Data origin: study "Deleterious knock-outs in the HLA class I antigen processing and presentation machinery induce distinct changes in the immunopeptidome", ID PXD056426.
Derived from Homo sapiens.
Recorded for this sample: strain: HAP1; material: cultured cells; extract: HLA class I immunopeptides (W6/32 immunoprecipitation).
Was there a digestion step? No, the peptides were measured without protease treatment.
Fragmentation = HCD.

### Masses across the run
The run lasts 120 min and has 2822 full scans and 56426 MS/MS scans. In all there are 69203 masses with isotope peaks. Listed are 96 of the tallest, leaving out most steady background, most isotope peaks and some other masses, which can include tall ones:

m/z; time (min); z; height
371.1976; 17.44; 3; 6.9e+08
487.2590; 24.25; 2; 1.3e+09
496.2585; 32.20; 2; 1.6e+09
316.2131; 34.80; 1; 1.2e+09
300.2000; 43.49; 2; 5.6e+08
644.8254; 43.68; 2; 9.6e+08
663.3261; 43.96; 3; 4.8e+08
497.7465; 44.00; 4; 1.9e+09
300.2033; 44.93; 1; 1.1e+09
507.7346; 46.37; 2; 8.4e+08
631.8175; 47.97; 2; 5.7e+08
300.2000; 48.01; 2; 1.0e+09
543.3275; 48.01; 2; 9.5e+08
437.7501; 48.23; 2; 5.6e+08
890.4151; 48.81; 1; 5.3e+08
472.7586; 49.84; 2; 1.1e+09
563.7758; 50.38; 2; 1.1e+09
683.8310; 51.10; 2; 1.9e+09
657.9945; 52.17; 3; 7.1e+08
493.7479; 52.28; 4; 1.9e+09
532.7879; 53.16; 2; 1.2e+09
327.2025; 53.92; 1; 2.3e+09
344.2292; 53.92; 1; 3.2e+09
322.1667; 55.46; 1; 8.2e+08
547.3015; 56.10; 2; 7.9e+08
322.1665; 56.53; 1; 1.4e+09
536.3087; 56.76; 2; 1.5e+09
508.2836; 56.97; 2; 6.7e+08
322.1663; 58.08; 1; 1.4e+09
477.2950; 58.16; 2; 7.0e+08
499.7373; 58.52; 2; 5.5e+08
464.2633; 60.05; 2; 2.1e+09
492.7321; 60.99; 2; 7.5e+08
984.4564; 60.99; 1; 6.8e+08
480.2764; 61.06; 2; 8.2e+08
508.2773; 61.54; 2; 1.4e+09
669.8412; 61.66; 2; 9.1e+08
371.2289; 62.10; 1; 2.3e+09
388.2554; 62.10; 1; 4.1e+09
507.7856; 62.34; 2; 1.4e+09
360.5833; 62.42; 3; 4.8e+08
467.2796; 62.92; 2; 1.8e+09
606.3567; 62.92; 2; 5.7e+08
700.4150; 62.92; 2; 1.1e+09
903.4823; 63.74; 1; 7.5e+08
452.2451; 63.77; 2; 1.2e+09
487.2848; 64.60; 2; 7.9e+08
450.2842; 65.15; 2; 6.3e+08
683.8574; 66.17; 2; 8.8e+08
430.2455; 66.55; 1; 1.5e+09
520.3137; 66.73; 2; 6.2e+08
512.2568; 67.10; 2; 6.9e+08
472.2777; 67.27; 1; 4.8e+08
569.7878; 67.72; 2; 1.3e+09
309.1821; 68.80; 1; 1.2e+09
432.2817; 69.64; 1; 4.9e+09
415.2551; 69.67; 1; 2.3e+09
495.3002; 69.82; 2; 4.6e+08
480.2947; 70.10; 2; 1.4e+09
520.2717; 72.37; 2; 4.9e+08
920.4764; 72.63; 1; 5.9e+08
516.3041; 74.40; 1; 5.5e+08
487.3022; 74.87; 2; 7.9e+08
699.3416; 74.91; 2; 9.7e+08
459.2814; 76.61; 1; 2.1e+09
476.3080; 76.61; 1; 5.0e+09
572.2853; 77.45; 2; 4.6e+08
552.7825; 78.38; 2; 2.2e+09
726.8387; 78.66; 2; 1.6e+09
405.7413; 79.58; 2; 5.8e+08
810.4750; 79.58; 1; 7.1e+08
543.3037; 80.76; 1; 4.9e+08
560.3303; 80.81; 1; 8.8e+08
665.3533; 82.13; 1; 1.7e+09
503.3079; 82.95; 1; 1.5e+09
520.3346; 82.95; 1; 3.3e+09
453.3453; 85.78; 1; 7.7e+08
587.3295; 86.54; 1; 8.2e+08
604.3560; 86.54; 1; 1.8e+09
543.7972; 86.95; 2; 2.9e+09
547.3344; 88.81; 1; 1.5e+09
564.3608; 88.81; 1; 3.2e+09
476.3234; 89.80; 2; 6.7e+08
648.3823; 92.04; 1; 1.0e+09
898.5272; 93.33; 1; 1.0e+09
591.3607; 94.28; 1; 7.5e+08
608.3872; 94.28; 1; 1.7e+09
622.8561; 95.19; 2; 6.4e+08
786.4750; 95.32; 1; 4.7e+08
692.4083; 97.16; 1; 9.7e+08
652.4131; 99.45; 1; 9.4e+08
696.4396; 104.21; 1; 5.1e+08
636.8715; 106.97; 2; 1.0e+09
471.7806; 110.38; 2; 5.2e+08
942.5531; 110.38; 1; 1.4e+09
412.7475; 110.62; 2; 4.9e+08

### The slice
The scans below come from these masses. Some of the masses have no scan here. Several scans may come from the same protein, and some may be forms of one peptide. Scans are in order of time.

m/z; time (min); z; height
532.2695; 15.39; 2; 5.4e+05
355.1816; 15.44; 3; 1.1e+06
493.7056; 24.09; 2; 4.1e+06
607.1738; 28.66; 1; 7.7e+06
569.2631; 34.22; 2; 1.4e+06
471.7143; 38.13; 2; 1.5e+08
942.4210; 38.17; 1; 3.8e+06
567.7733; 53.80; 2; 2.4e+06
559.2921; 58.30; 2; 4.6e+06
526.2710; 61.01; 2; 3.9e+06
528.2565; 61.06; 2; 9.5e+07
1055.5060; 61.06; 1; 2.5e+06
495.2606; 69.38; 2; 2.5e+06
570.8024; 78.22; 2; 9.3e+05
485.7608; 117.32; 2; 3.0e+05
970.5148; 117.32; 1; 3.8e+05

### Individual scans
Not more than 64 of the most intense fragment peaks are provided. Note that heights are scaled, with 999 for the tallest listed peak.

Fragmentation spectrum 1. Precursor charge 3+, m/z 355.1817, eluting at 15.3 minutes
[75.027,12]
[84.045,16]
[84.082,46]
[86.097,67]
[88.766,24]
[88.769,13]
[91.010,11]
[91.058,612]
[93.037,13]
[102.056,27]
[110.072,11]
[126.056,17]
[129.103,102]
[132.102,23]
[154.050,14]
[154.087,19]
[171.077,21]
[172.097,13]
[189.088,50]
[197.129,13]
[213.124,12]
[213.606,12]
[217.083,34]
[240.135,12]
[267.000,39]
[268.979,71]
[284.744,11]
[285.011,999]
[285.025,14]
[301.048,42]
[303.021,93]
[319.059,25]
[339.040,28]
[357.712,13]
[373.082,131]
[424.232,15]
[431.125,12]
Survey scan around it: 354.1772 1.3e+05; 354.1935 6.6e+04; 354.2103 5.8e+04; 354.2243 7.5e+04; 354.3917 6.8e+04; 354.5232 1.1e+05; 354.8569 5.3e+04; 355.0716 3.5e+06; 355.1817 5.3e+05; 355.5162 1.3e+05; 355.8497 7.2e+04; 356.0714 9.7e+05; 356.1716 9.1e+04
Fragment ions: {"y1 +L": 132.102, "y7++": 424.232, "b2 +SE": 217.083, "y6-H2O++": 357.712, "a2": 189.088, "immonium E-H2O": 84.045, "immonium K-NH3": 84.082, "immonium L/I": 86.097, "immonium E": 102.056}
Likeliest peptide: SEDEKNTKL
ID confidence: toss-up
Protein: E3 ubiquitin-protein ligase HECTD1 (HECTD1, Q9ULT8), if the peptide is right

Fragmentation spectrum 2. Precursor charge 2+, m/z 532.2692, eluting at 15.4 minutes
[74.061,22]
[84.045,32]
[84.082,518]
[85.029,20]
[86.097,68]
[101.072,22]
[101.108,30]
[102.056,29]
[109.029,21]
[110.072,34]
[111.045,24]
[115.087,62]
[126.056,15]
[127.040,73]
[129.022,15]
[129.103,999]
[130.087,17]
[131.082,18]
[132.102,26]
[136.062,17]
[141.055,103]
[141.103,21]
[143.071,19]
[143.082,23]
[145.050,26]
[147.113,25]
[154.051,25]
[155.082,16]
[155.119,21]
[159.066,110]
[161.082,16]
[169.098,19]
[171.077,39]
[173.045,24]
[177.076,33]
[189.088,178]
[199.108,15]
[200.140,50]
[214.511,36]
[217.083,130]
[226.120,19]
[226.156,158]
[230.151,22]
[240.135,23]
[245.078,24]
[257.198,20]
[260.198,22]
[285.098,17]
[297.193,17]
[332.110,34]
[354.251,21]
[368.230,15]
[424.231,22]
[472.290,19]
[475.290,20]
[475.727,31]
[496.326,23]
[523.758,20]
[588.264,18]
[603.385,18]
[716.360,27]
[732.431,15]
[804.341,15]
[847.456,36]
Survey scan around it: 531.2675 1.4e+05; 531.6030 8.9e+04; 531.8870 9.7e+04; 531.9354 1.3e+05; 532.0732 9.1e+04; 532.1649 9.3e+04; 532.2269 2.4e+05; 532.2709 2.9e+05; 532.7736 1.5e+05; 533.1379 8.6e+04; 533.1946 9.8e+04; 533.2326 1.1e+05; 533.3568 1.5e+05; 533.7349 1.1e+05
Fragment ions: {"y1 +L": 132.102, "y2 +K": 260.198, "y4 +NT": 475.290, "y5 +K": 603.385, "y6 +E": 732.431, "y7 +D": 847.456, "y7++": 424.231, "b2 +SE": 217.083, "b3 +D": 332.110, "b7": 804.341, "a2": 189.088, "prec-NH3++": 523.758, "immonium T": 74.061, "immonium E-H2O": 84.045, "immonium K-NH3": 84.082, "immonium L/I": 86.097, "immonium K": 101.108, "immonium E": 102.056}
Likeliest peptide: SEDEKNTKL
ID confidence: near certain
Protein: E3 ubiquitin-protein ligase HECTD1 (HECTD1, Q9ULT8)

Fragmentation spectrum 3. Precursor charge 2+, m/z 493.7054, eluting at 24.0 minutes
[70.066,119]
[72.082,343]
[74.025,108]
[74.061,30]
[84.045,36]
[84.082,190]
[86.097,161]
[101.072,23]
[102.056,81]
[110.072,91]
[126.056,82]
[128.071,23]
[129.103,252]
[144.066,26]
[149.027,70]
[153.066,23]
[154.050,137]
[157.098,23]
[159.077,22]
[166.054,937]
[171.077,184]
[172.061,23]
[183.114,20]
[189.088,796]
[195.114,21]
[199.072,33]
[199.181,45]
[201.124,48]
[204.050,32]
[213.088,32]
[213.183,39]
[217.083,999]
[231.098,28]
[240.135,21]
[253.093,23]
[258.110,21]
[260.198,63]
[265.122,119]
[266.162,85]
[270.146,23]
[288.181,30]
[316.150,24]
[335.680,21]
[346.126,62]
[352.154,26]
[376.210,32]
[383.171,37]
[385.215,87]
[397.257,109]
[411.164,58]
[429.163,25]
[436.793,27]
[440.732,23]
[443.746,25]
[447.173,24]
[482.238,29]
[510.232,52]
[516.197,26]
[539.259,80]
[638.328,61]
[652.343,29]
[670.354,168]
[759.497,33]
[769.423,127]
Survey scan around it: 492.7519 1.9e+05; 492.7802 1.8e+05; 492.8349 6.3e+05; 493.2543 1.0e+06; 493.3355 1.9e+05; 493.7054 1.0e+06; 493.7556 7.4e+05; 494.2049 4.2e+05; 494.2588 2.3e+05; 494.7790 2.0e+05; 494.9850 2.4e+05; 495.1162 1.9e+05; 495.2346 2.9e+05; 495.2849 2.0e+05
Fragment ions: {"y1 +M(+15.99)": 166.054, "y2 +V": 265.122, "y3 +S": 352.154, "b2 +SE": 217.083, "b3 +E": 346.126, "b4 +T": 447.173, "y2-CH4SO": 201.124, "b2-H2O": 199.072, "b4-H2O": 429.163, "b5-H2O": 516.197, "a2": 189.088, "int. ET-H2O": 213.088, "int. ET": 231.098, "immonium V": 72.082, "immonium T": 74.061, "immonium E-H2O": 84.045, "immonium E": 102.056}
Likeliest peptide: SEETSTSVM(+15.99)
ID confidence: near certain
Protein: Nonsense-mediated mRNA decay factor SMG9 (SMG9, Q9H0W8)
Likely interfering peptide: SEVGTDHKL (2+), giving y2 260.198, b3 316.150, y3 397.257, y6 670.354, y7 769.423

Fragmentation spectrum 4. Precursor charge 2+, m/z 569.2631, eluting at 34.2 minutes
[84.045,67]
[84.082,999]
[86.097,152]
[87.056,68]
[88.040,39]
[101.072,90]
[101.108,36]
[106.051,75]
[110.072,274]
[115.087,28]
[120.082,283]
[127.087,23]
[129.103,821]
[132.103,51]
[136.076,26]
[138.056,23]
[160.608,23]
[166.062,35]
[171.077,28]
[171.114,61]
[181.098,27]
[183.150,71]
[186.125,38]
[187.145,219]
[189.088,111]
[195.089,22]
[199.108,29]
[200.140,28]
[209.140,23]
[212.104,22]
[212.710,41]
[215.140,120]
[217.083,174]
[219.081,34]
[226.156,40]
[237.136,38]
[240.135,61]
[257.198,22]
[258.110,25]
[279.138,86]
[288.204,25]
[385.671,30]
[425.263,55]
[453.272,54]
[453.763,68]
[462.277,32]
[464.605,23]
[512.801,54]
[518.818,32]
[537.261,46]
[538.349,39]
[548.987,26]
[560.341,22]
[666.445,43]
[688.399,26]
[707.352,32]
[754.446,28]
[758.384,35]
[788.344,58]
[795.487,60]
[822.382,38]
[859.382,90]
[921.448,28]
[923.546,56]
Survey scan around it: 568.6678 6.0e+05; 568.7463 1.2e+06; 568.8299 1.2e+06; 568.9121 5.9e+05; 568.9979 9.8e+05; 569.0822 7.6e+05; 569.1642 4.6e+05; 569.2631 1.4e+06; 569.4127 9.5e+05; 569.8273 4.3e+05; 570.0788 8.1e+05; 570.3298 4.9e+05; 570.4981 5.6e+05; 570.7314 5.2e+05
Fragment ions: {"y1 +L": 132.103, "y2 +M(+15.99)": 279.138, "b7": 788.344, "b8 +A": 859.382, "y2-CH4SO": 215.140, "b2-H2O": 240.135, "b7-H2O++": 385.671, "a1": 101.108, "prec-CH4SO++": 537.261, "immonium E-H2O": 84.045, "immonium K-NH3": 84.082, "immonium L/I": 86.097, "immonium D": 88.040, "immonium Q": 101.072}
Likeliest peptide: KEQDDTAAM(+15.99)L
ID confidence: very likely
Protein: Proline-, glutamic acid- and leucine-rich protein 1 (PELP1, Q8IZL8)

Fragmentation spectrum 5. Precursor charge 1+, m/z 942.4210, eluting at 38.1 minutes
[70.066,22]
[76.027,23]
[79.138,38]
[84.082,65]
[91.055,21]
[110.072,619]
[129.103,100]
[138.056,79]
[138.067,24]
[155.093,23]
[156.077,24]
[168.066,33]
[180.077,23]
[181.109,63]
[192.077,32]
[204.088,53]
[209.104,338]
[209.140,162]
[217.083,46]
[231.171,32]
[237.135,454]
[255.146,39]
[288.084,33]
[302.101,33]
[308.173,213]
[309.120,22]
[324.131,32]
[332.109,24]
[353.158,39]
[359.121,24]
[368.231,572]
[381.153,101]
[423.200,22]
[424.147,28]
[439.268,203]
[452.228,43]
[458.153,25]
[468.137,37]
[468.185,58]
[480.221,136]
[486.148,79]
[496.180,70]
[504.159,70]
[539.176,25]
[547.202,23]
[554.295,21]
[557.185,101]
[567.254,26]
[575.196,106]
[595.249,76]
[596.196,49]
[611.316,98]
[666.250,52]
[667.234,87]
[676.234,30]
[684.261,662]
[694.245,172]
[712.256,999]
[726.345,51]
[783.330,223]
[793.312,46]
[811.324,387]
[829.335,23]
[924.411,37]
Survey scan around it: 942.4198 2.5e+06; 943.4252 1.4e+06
Fragment ions: {"y2 +VL": 231.171, "y3 +H": 368.231, "y4 +A": 439.268, "y5 +D": 554.295, "y6 +G": 611.316, "y7 +D": 726.345, "b2 +SE": 217.083, "b3 +D": 332.109, "b5 +GD": 504.159, "b6 +A": 575.196, "b7 +H": 712.256, "b8 +V": 811.324, "b5-H2O": 486.148, "b6-H2O": 557.185, "b7-H2O": 694.245, "b8-H2O": 793.312, "a6": 547.202, "a7": 684.261, "a8": 783.330, "prec-H2O": 924.411, "int. AH-CO": 181.109, "int. AH": 209.104, "int. HV-CO": 209.140, "int. HV": 237.135, "int. DGD": 288.084, "int. EDG": 302.101, "int. AHV": 308.173, "int. DAH": 324.131, "int. DGDA": 359.121, "int. GDAH": 381.153, "int. DAHV": 423.200, "immonium H": 110.072}
Likeliest peptide: SEDGDAHVL
ID confidence: near certain
Protein: Proline-, glutamic acid- and leucine-rich protein 1 (PELP1, Q8IZL8)

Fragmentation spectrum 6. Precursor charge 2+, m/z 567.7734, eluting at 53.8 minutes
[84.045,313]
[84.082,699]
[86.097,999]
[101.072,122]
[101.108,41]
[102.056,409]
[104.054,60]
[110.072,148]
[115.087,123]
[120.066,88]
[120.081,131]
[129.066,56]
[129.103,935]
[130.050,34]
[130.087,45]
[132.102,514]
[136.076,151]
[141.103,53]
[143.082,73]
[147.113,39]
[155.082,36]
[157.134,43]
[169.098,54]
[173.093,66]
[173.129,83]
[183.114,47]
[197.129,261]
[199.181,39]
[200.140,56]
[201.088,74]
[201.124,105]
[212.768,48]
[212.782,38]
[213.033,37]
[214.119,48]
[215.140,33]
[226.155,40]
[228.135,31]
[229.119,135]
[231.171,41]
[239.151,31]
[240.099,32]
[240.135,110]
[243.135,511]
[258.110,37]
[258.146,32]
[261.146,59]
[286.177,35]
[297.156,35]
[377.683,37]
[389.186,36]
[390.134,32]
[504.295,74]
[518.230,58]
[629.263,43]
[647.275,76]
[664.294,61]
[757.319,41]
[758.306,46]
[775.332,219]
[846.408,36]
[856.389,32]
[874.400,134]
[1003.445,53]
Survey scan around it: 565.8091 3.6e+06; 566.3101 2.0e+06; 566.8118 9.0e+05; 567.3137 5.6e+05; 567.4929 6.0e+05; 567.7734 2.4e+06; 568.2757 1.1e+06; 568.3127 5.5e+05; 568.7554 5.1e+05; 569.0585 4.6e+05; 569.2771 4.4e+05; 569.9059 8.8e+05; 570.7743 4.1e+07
Fragment ions: {"y1 +I": 132.102, "y2 +E": 261.146, "b2 +KE": 258.146, "b3 +M": 389.186, "b4 +E": 518.230, "b5 +E": 647.275, "b6 +Q": 775.332, "b7 +V": 874.400, "b8 +E": 1003.445, "y2-H2O": 243.135, "b2-H2O": 240.135, "b5-H2O": 629.263, "b6-H2O": 757.319, "b6-NH3": 758.306, "b7-H2O": 856.389, "a1": 101.108, "a7": 846.408, "int. EME": 390.134, "immonium E-H2O": 84.045, "immonium K-NH3": 84.082, "immonium L/I": 86.097, "immonium Q": 101.072, "immonium E": 102.056, "immonium M": 104.054}
Likeliest peptide: KEMEEQVEI
ID confidence: near certain
Protein: Ecotropic viral integration site 5 protein homolog (EVI5, O60447)

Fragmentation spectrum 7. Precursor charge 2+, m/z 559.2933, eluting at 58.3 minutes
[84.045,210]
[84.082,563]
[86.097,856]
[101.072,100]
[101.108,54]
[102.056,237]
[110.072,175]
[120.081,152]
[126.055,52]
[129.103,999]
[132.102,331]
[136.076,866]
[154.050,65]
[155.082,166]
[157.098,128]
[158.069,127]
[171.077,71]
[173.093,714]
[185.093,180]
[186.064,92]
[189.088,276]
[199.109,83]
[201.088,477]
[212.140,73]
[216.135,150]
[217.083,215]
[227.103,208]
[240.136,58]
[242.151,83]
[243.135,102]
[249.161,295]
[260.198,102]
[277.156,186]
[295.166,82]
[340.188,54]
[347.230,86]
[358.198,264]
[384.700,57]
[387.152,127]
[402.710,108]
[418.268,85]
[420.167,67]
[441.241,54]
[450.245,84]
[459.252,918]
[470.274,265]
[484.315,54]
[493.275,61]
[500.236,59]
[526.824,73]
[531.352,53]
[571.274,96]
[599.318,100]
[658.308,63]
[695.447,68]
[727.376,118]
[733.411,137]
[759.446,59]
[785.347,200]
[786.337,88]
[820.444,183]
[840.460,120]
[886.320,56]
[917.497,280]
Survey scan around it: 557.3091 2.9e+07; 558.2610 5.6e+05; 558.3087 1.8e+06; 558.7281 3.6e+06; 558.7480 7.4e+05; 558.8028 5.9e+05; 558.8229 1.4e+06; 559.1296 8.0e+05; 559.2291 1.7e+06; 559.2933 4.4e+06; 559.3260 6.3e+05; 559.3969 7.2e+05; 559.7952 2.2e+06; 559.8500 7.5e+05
Fragment ions: {"y1 +L": 132.102, "y2 +K": 260.198, "y3 +S": 347.230, "y4 +A": 418.268, "y5 +L": 531.352, "y7 +SD": 733.411, "y8 +S": 820.444, "y9 +P": 917.497, "y9++": 459.252, "b2 +AE": 201.088, "y9-H2O++": 450.245, "a2": 173.093, "int. PSSD": 387.152, "int. PSSDL": 500.236, "int. PSSDLA": 571.274, "immonium E-H2O": 84.045, "immonium K-NH3": 84.082, "immonium L/I": 86.097, "immonium K": 101.108, "immonium E": 102.056}
Likeliest peptide: AEPSSDLASKL
ID confidence: near certain
Protein: Ribosome-binding protein 1 (RRBP1, Q9P2E9)

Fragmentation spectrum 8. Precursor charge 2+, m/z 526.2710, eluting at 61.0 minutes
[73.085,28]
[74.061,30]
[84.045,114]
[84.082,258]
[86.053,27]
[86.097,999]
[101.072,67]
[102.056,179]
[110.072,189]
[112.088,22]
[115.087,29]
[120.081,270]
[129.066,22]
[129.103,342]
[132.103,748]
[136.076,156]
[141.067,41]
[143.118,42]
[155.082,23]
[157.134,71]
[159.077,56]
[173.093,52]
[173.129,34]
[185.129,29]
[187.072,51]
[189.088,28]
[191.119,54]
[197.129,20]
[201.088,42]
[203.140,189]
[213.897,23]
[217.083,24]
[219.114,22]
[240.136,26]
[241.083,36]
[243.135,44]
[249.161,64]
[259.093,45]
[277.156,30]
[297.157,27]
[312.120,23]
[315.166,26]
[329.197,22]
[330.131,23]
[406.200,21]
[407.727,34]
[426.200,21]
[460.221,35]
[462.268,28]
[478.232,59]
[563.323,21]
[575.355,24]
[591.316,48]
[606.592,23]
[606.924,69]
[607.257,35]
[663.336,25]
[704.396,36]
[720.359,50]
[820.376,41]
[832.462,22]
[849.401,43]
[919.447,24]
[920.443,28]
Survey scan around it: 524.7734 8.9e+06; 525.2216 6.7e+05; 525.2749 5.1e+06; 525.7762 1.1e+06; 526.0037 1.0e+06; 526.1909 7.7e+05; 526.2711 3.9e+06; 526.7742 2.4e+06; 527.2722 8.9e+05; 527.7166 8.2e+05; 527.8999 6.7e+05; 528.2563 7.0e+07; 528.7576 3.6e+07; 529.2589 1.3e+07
Fragment ions: {"y1 +L": 132.103, "y2 +A": 203.140, "b2 +GE": 187.072, "b3 +K": 315.166, "b4 +Y": 478.232, "b5 +I": 591.316, "b6 +E": 720.359, "b7 +E": 849.401, "b8 +A": 920.443, "y2-H2O": 185.129, "b3-H2O": 297.157, "b4-H2O": 460.221, "a2": 159.077, "a5": 563.323, "int. EA-CO": 173.093, "int. EA": 201.088, "int. EE-H2O": 241.083, "int. IE": 243.135, "int. YI-CO": 249.161, "int. EE": 259.093, "int. YI": 277.156, "int. EEA-H2O": 312.120, "int. EEA": 330.131, "int. YIE": 406.200, "immonium E-H2O": 84.045, "immonium K-NH3": 84.082, "immonium L/I": 86.097, "immonium E": 102.056, "immonium Y": 136.076}
Likeliest peptide: GEKYIEEAL
ID confidence: near certain
Protein: Antiviral innate immune response effector IFIT1 (IFIT1, P09914) (or a close relative)

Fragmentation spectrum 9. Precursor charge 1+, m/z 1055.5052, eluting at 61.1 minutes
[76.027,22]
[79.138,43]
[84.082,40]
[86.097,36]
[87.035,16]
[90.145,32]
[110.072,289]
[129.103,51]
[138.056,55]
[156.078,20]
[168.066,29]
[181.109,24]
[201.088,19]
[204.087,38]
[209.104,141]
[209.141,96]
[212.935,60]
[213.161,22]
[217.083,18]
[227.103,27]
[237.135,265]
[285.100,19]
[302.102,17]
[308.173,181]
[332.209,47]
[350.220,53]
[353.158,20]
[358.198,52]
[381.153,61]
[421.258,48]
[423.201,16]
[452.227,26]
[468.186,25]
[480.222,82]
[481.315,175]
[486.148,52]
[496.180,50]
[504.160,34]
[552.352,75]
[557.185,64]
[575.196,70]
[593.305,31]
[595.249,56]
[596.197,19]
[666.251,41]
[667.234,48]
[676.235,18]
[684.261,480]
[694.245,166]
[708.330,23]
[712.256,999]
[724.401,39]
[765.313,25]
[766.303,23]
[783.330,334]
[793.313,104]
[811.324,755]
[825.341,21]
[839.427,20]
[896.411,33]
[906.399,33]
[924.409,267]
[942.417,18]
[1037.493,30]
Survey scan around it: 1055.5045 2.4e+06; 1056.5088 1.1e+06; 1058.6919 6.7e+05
Against scan 5, this peptide measures about 113.08 Da heavier. Recurring here: scan 5's b2, b5, b6, b7 and b8. Shifted by that mass: that scan's y3 to 481.315 (y4 here), y4 to 552.352 (y5 here), y6 to 724.401 (y7 here), y7 to 839.427 (y8 here).
Fragment ions: {"y4": 481.315, "y5 +A": 552.352, "y7 +GD": 724.401, "y8 +D": 839.427, "b2 +SE": 217.083, "b5 +DGD": 504.160, "b6 +A": 575.196, "b7 +H": 712.256, "b8 +V": 811.324, "b9 +L": 924.409, "b5-H2O": 486.148, "b6-H2O": 557.185, "b7-H2O": 694.245, "b8-H2O": 793.313, "b9-H2O": 906.399, "a7": 684.261, "a8": 783.330, "a9": 896.411, "prec-H2O": 1037.493, "int. AH-CO": 181.109, "int. AH": 209.104, "int. HV-CO": 209.141, "int. VL": 213.161, "int. HV": 237.135, "int. EDG": 302.102, "int. AHV": 308.173, "int. HVL": 350.220, "int. GDAH": 381.153, "int. AHVL": 421.258, "int. DAHV": 423.201, "immonium L/I": 86.097, "immonium H": 110.072}
Likeliest peptide: SEDGDAHVLL
ID confidence: near certain
Protein: Proline-, glutamic acid- and leucine-rich protein 1 (PELP1, Q8IZL8)

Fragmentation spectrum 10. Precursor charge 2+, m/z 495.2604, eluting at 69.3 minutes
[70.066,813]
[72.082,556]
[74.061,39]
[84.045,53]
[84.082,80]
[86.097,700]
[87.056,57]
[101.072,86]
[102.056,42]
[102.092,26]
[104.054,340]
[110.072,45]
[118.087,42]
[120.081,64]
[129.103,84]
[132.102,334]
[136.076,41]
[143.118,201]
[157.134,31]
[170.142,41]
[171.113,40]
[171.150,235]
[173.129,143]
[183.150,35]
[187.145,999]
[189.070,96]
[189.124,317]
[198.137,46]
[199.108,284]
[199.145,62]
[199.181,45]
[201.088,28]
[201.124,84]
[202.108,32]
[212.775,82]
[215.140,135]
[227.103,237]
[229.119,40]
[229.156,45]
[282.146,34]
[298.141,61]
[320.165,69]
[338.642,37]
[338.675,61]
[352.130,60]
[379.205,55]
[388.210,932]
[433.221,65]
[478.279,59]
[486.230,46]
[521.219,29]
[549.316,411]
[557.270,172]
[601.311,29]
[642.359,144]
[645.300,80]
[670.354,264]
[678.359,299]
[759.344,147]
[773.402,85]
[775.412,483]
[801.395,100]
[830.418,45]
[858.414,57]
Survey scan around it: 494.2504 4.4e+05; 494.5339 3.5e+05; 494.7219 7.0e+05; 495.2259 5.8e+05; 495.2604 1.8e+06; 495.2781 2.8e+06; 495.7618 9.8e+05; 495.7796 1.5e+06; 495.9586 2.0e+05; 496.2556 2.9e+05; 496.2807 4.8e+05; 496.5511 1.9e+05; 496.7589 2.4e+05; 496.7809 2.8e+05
Fragment ions: {"y1 +L": 132.102, "y2 +G": 189.124, "y3 +M": 320.165, "b4": 486.230, "b5 +A": 557.270, "b6 +I": 670.354, "b7 +M": 801.395, "b8 +G": 858.414, "y2-H2O": 171.113, "a6": 642.359, "a7": 773.402, "a8": 830.418, "immonium E-H2O": 84.045, "immonium L/I": 86.097, "immonium E": 102.056, "immonium M": 104.054}
Likeliest peptide: REAEAIMGL
ID confidence: near certain
Protein: Ecotropic viral integration site 5 protein homolog (EVI5, O60447)

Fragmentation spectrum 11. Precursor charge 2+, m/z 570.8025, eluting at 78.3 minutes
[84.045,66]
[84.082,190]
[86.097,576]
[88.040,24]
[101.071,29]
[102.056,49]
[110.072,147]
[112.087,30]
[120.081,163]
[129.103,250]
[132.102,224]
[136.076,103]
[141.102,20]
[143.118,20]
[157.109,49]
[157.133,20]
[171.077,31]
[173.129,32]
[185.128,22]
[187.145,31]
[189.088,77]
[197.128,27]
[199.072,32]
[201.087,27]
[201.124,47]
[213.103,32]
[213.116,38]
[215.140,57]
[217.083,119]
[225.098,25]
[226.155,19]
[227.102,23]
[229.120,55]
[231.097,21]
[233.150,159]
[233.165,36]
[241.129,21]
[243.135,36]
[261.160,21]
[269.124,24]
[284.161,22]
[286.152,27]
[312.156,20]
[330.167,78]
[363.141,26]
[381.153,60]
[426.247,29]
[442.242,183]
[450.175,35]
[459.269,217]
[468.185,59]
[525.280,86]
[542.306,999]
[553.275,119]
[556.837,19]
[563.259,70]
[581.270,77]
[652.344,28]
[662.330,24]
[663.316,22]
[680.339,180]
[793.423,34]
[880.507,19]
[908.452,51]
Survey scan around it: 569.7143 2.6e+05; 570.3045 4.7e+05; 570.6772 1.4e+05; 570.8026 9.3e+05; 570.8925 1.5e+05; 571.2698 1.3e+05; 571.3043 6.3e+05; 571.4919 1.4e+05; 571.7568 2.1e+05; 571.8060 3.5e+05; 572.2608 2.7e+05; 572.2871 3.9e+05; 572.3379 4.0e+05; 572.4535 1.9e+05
Fragment ions: {"y1 +L": 132.102, "y2 +T": 233.150, "b3 +NEH": 381.153, "b4 +S": 468.185, "b5 +L": 581.270, "b6 +V": 680.339, "b7 +I": 793.423, "b8 +D": 908.452, "y2-H2O": 215.140, "y3-H2O": 330.167, "b3-H2O": 363.141, "b4-H2O": 450.175, "b5-H2O": 563.259, "b6-H2O": 662.330, "b6-NH3": 663.316, "a5": 553.275, "a6": 652.344, "immonium E-H2O": 84.045, "immonium L/I": 86.097, "immonium D": 88.040, "immonium E": 102.056, "immonium H": 110.072}
Likeliest peptide: NEHSLVIDTL
ID confidence: near certain
Protein: Prefoldin subunit 2 (PFDN2, Q9UHV9)

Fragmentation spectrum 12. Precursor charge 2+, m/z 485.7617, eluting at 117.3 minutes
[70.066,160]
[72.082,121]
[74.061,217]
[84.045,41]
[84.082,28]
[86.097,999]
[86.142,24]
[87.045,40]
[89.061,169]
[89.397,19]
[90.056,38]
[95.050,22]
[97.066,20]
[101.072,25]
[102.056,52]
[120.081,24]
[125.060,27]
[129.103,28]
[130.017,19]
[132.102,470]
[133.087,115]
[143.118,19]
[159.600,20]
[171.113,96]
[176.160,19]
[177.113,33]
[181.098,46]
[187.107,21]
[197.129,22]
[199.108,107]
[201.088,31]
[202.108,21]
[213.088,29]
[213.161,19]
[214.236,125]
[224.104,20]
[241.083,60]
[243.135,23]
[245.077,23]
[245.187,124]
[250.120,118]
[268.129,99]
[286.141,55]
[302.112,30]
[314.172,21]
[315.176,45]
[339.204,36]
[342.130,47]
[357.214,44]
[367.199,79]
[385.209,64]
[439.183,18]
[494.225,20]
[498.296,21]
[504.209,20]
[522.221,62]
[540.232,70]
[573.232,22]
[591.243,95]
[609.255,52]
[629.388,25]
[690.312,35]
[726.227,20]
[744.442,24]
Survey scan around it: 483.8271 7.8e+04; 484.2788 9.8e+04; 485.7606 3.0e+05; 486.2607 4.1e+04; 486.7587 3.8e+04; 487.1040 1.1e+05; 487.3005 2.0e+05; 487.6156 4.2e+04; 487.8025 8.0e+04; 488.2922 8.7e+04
Fragment ions: {"y1 +L": 132.102, "y2 +L": 245.187, "y6": 629.388, "b2 +(-17.03)-QE": 241.083, "b3 +T": 342.130, "b4 +P": 439.183, "b5 +T": 540.232, "b5-H2O": 522.221, "b6-H2O": 609.255, "a1": 84.045, "a2": 213.088, "int. TP-CO": 171.113, "int. TP-H2O": 181.098, "int. SV": 187.107, "int. TP": 199.108, "int. VL": 213.161, "int. PTS-H2O": 268.129, "int. PTS": 286.141, "int. PTSV": 385.209, "int. PTSVL": 498.296, "immonium P": 70.066, "immonium V": 72.082, "immonium T": 74.061, "immonium L/I": 86.097, "immonium Q": 101.072, "immonium E": 102.056}
Likeliest peptide: (-17.03)-QETPTSVLL
ID confidence: near certain
Protein: Antiviral innate immune response effector IFIT1 (IFIT1, P09914)

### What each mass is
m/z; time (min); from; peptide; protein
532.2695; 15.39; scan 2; SEDEKNTKL; HECTD1
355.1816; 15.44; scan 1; SEDEKNTKL (only a guess); HECTD1, if the peptide is right
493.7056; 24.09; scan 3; SEETSTSVM(+15.99); SMG9
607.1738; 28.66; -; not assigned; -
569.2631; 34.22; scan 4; KEQDDTAAM(+15.99)L; PELP1
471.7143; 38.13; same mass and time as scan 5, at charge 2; SEDGDAHVL; PELP1
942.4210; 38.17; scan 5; SEDGDAHVL; PELP1
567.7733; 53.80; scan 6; KEMEEQVEI; EVI5
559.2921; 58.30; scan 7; AEPSSDLASKL; RRBP1
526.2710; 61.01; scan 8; GEKYIEEAL; IFIT1 (or a close relative)
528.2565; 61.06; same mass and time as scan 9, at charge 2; SEDGDAHVLL; PELP1
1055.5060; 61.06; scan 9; SEDGDAHVLL; PELP1
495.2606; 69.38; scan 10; REAEAIMGL; EVI5
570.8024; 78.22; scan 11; NEHSLVIDTL; PFDN2
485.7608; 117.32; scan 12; (-17.03)-QETPTSVLL; IFIT1
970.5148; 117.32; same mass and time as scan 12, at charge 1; (-17.03)-QETPTSVLL; IFIT1

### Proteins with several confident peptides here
- Scans 4, 5 and 9: 3 peptides of Proline-, glutamic acid- and leucine-rich protein 1 (PELP1, Q8IZL8). These scans cover residues 300-309 and 1100-1109 of its 1130 residues.
- Scans 6 and 10: 2 peptides of Ecotropic viral integration site 5 protein homolog (EVI5, O60447). These scans cover residues 421-429 and 517-525 of its 810 residues.
- Scans 8 and 12: 2 peptides of Antiviral innate immune response effector IFIT1 (IFIT1, P09914). These scans cover residues 236-244 and 279-287 of its 478 residues. 1 of the peptides could also come from a close relative.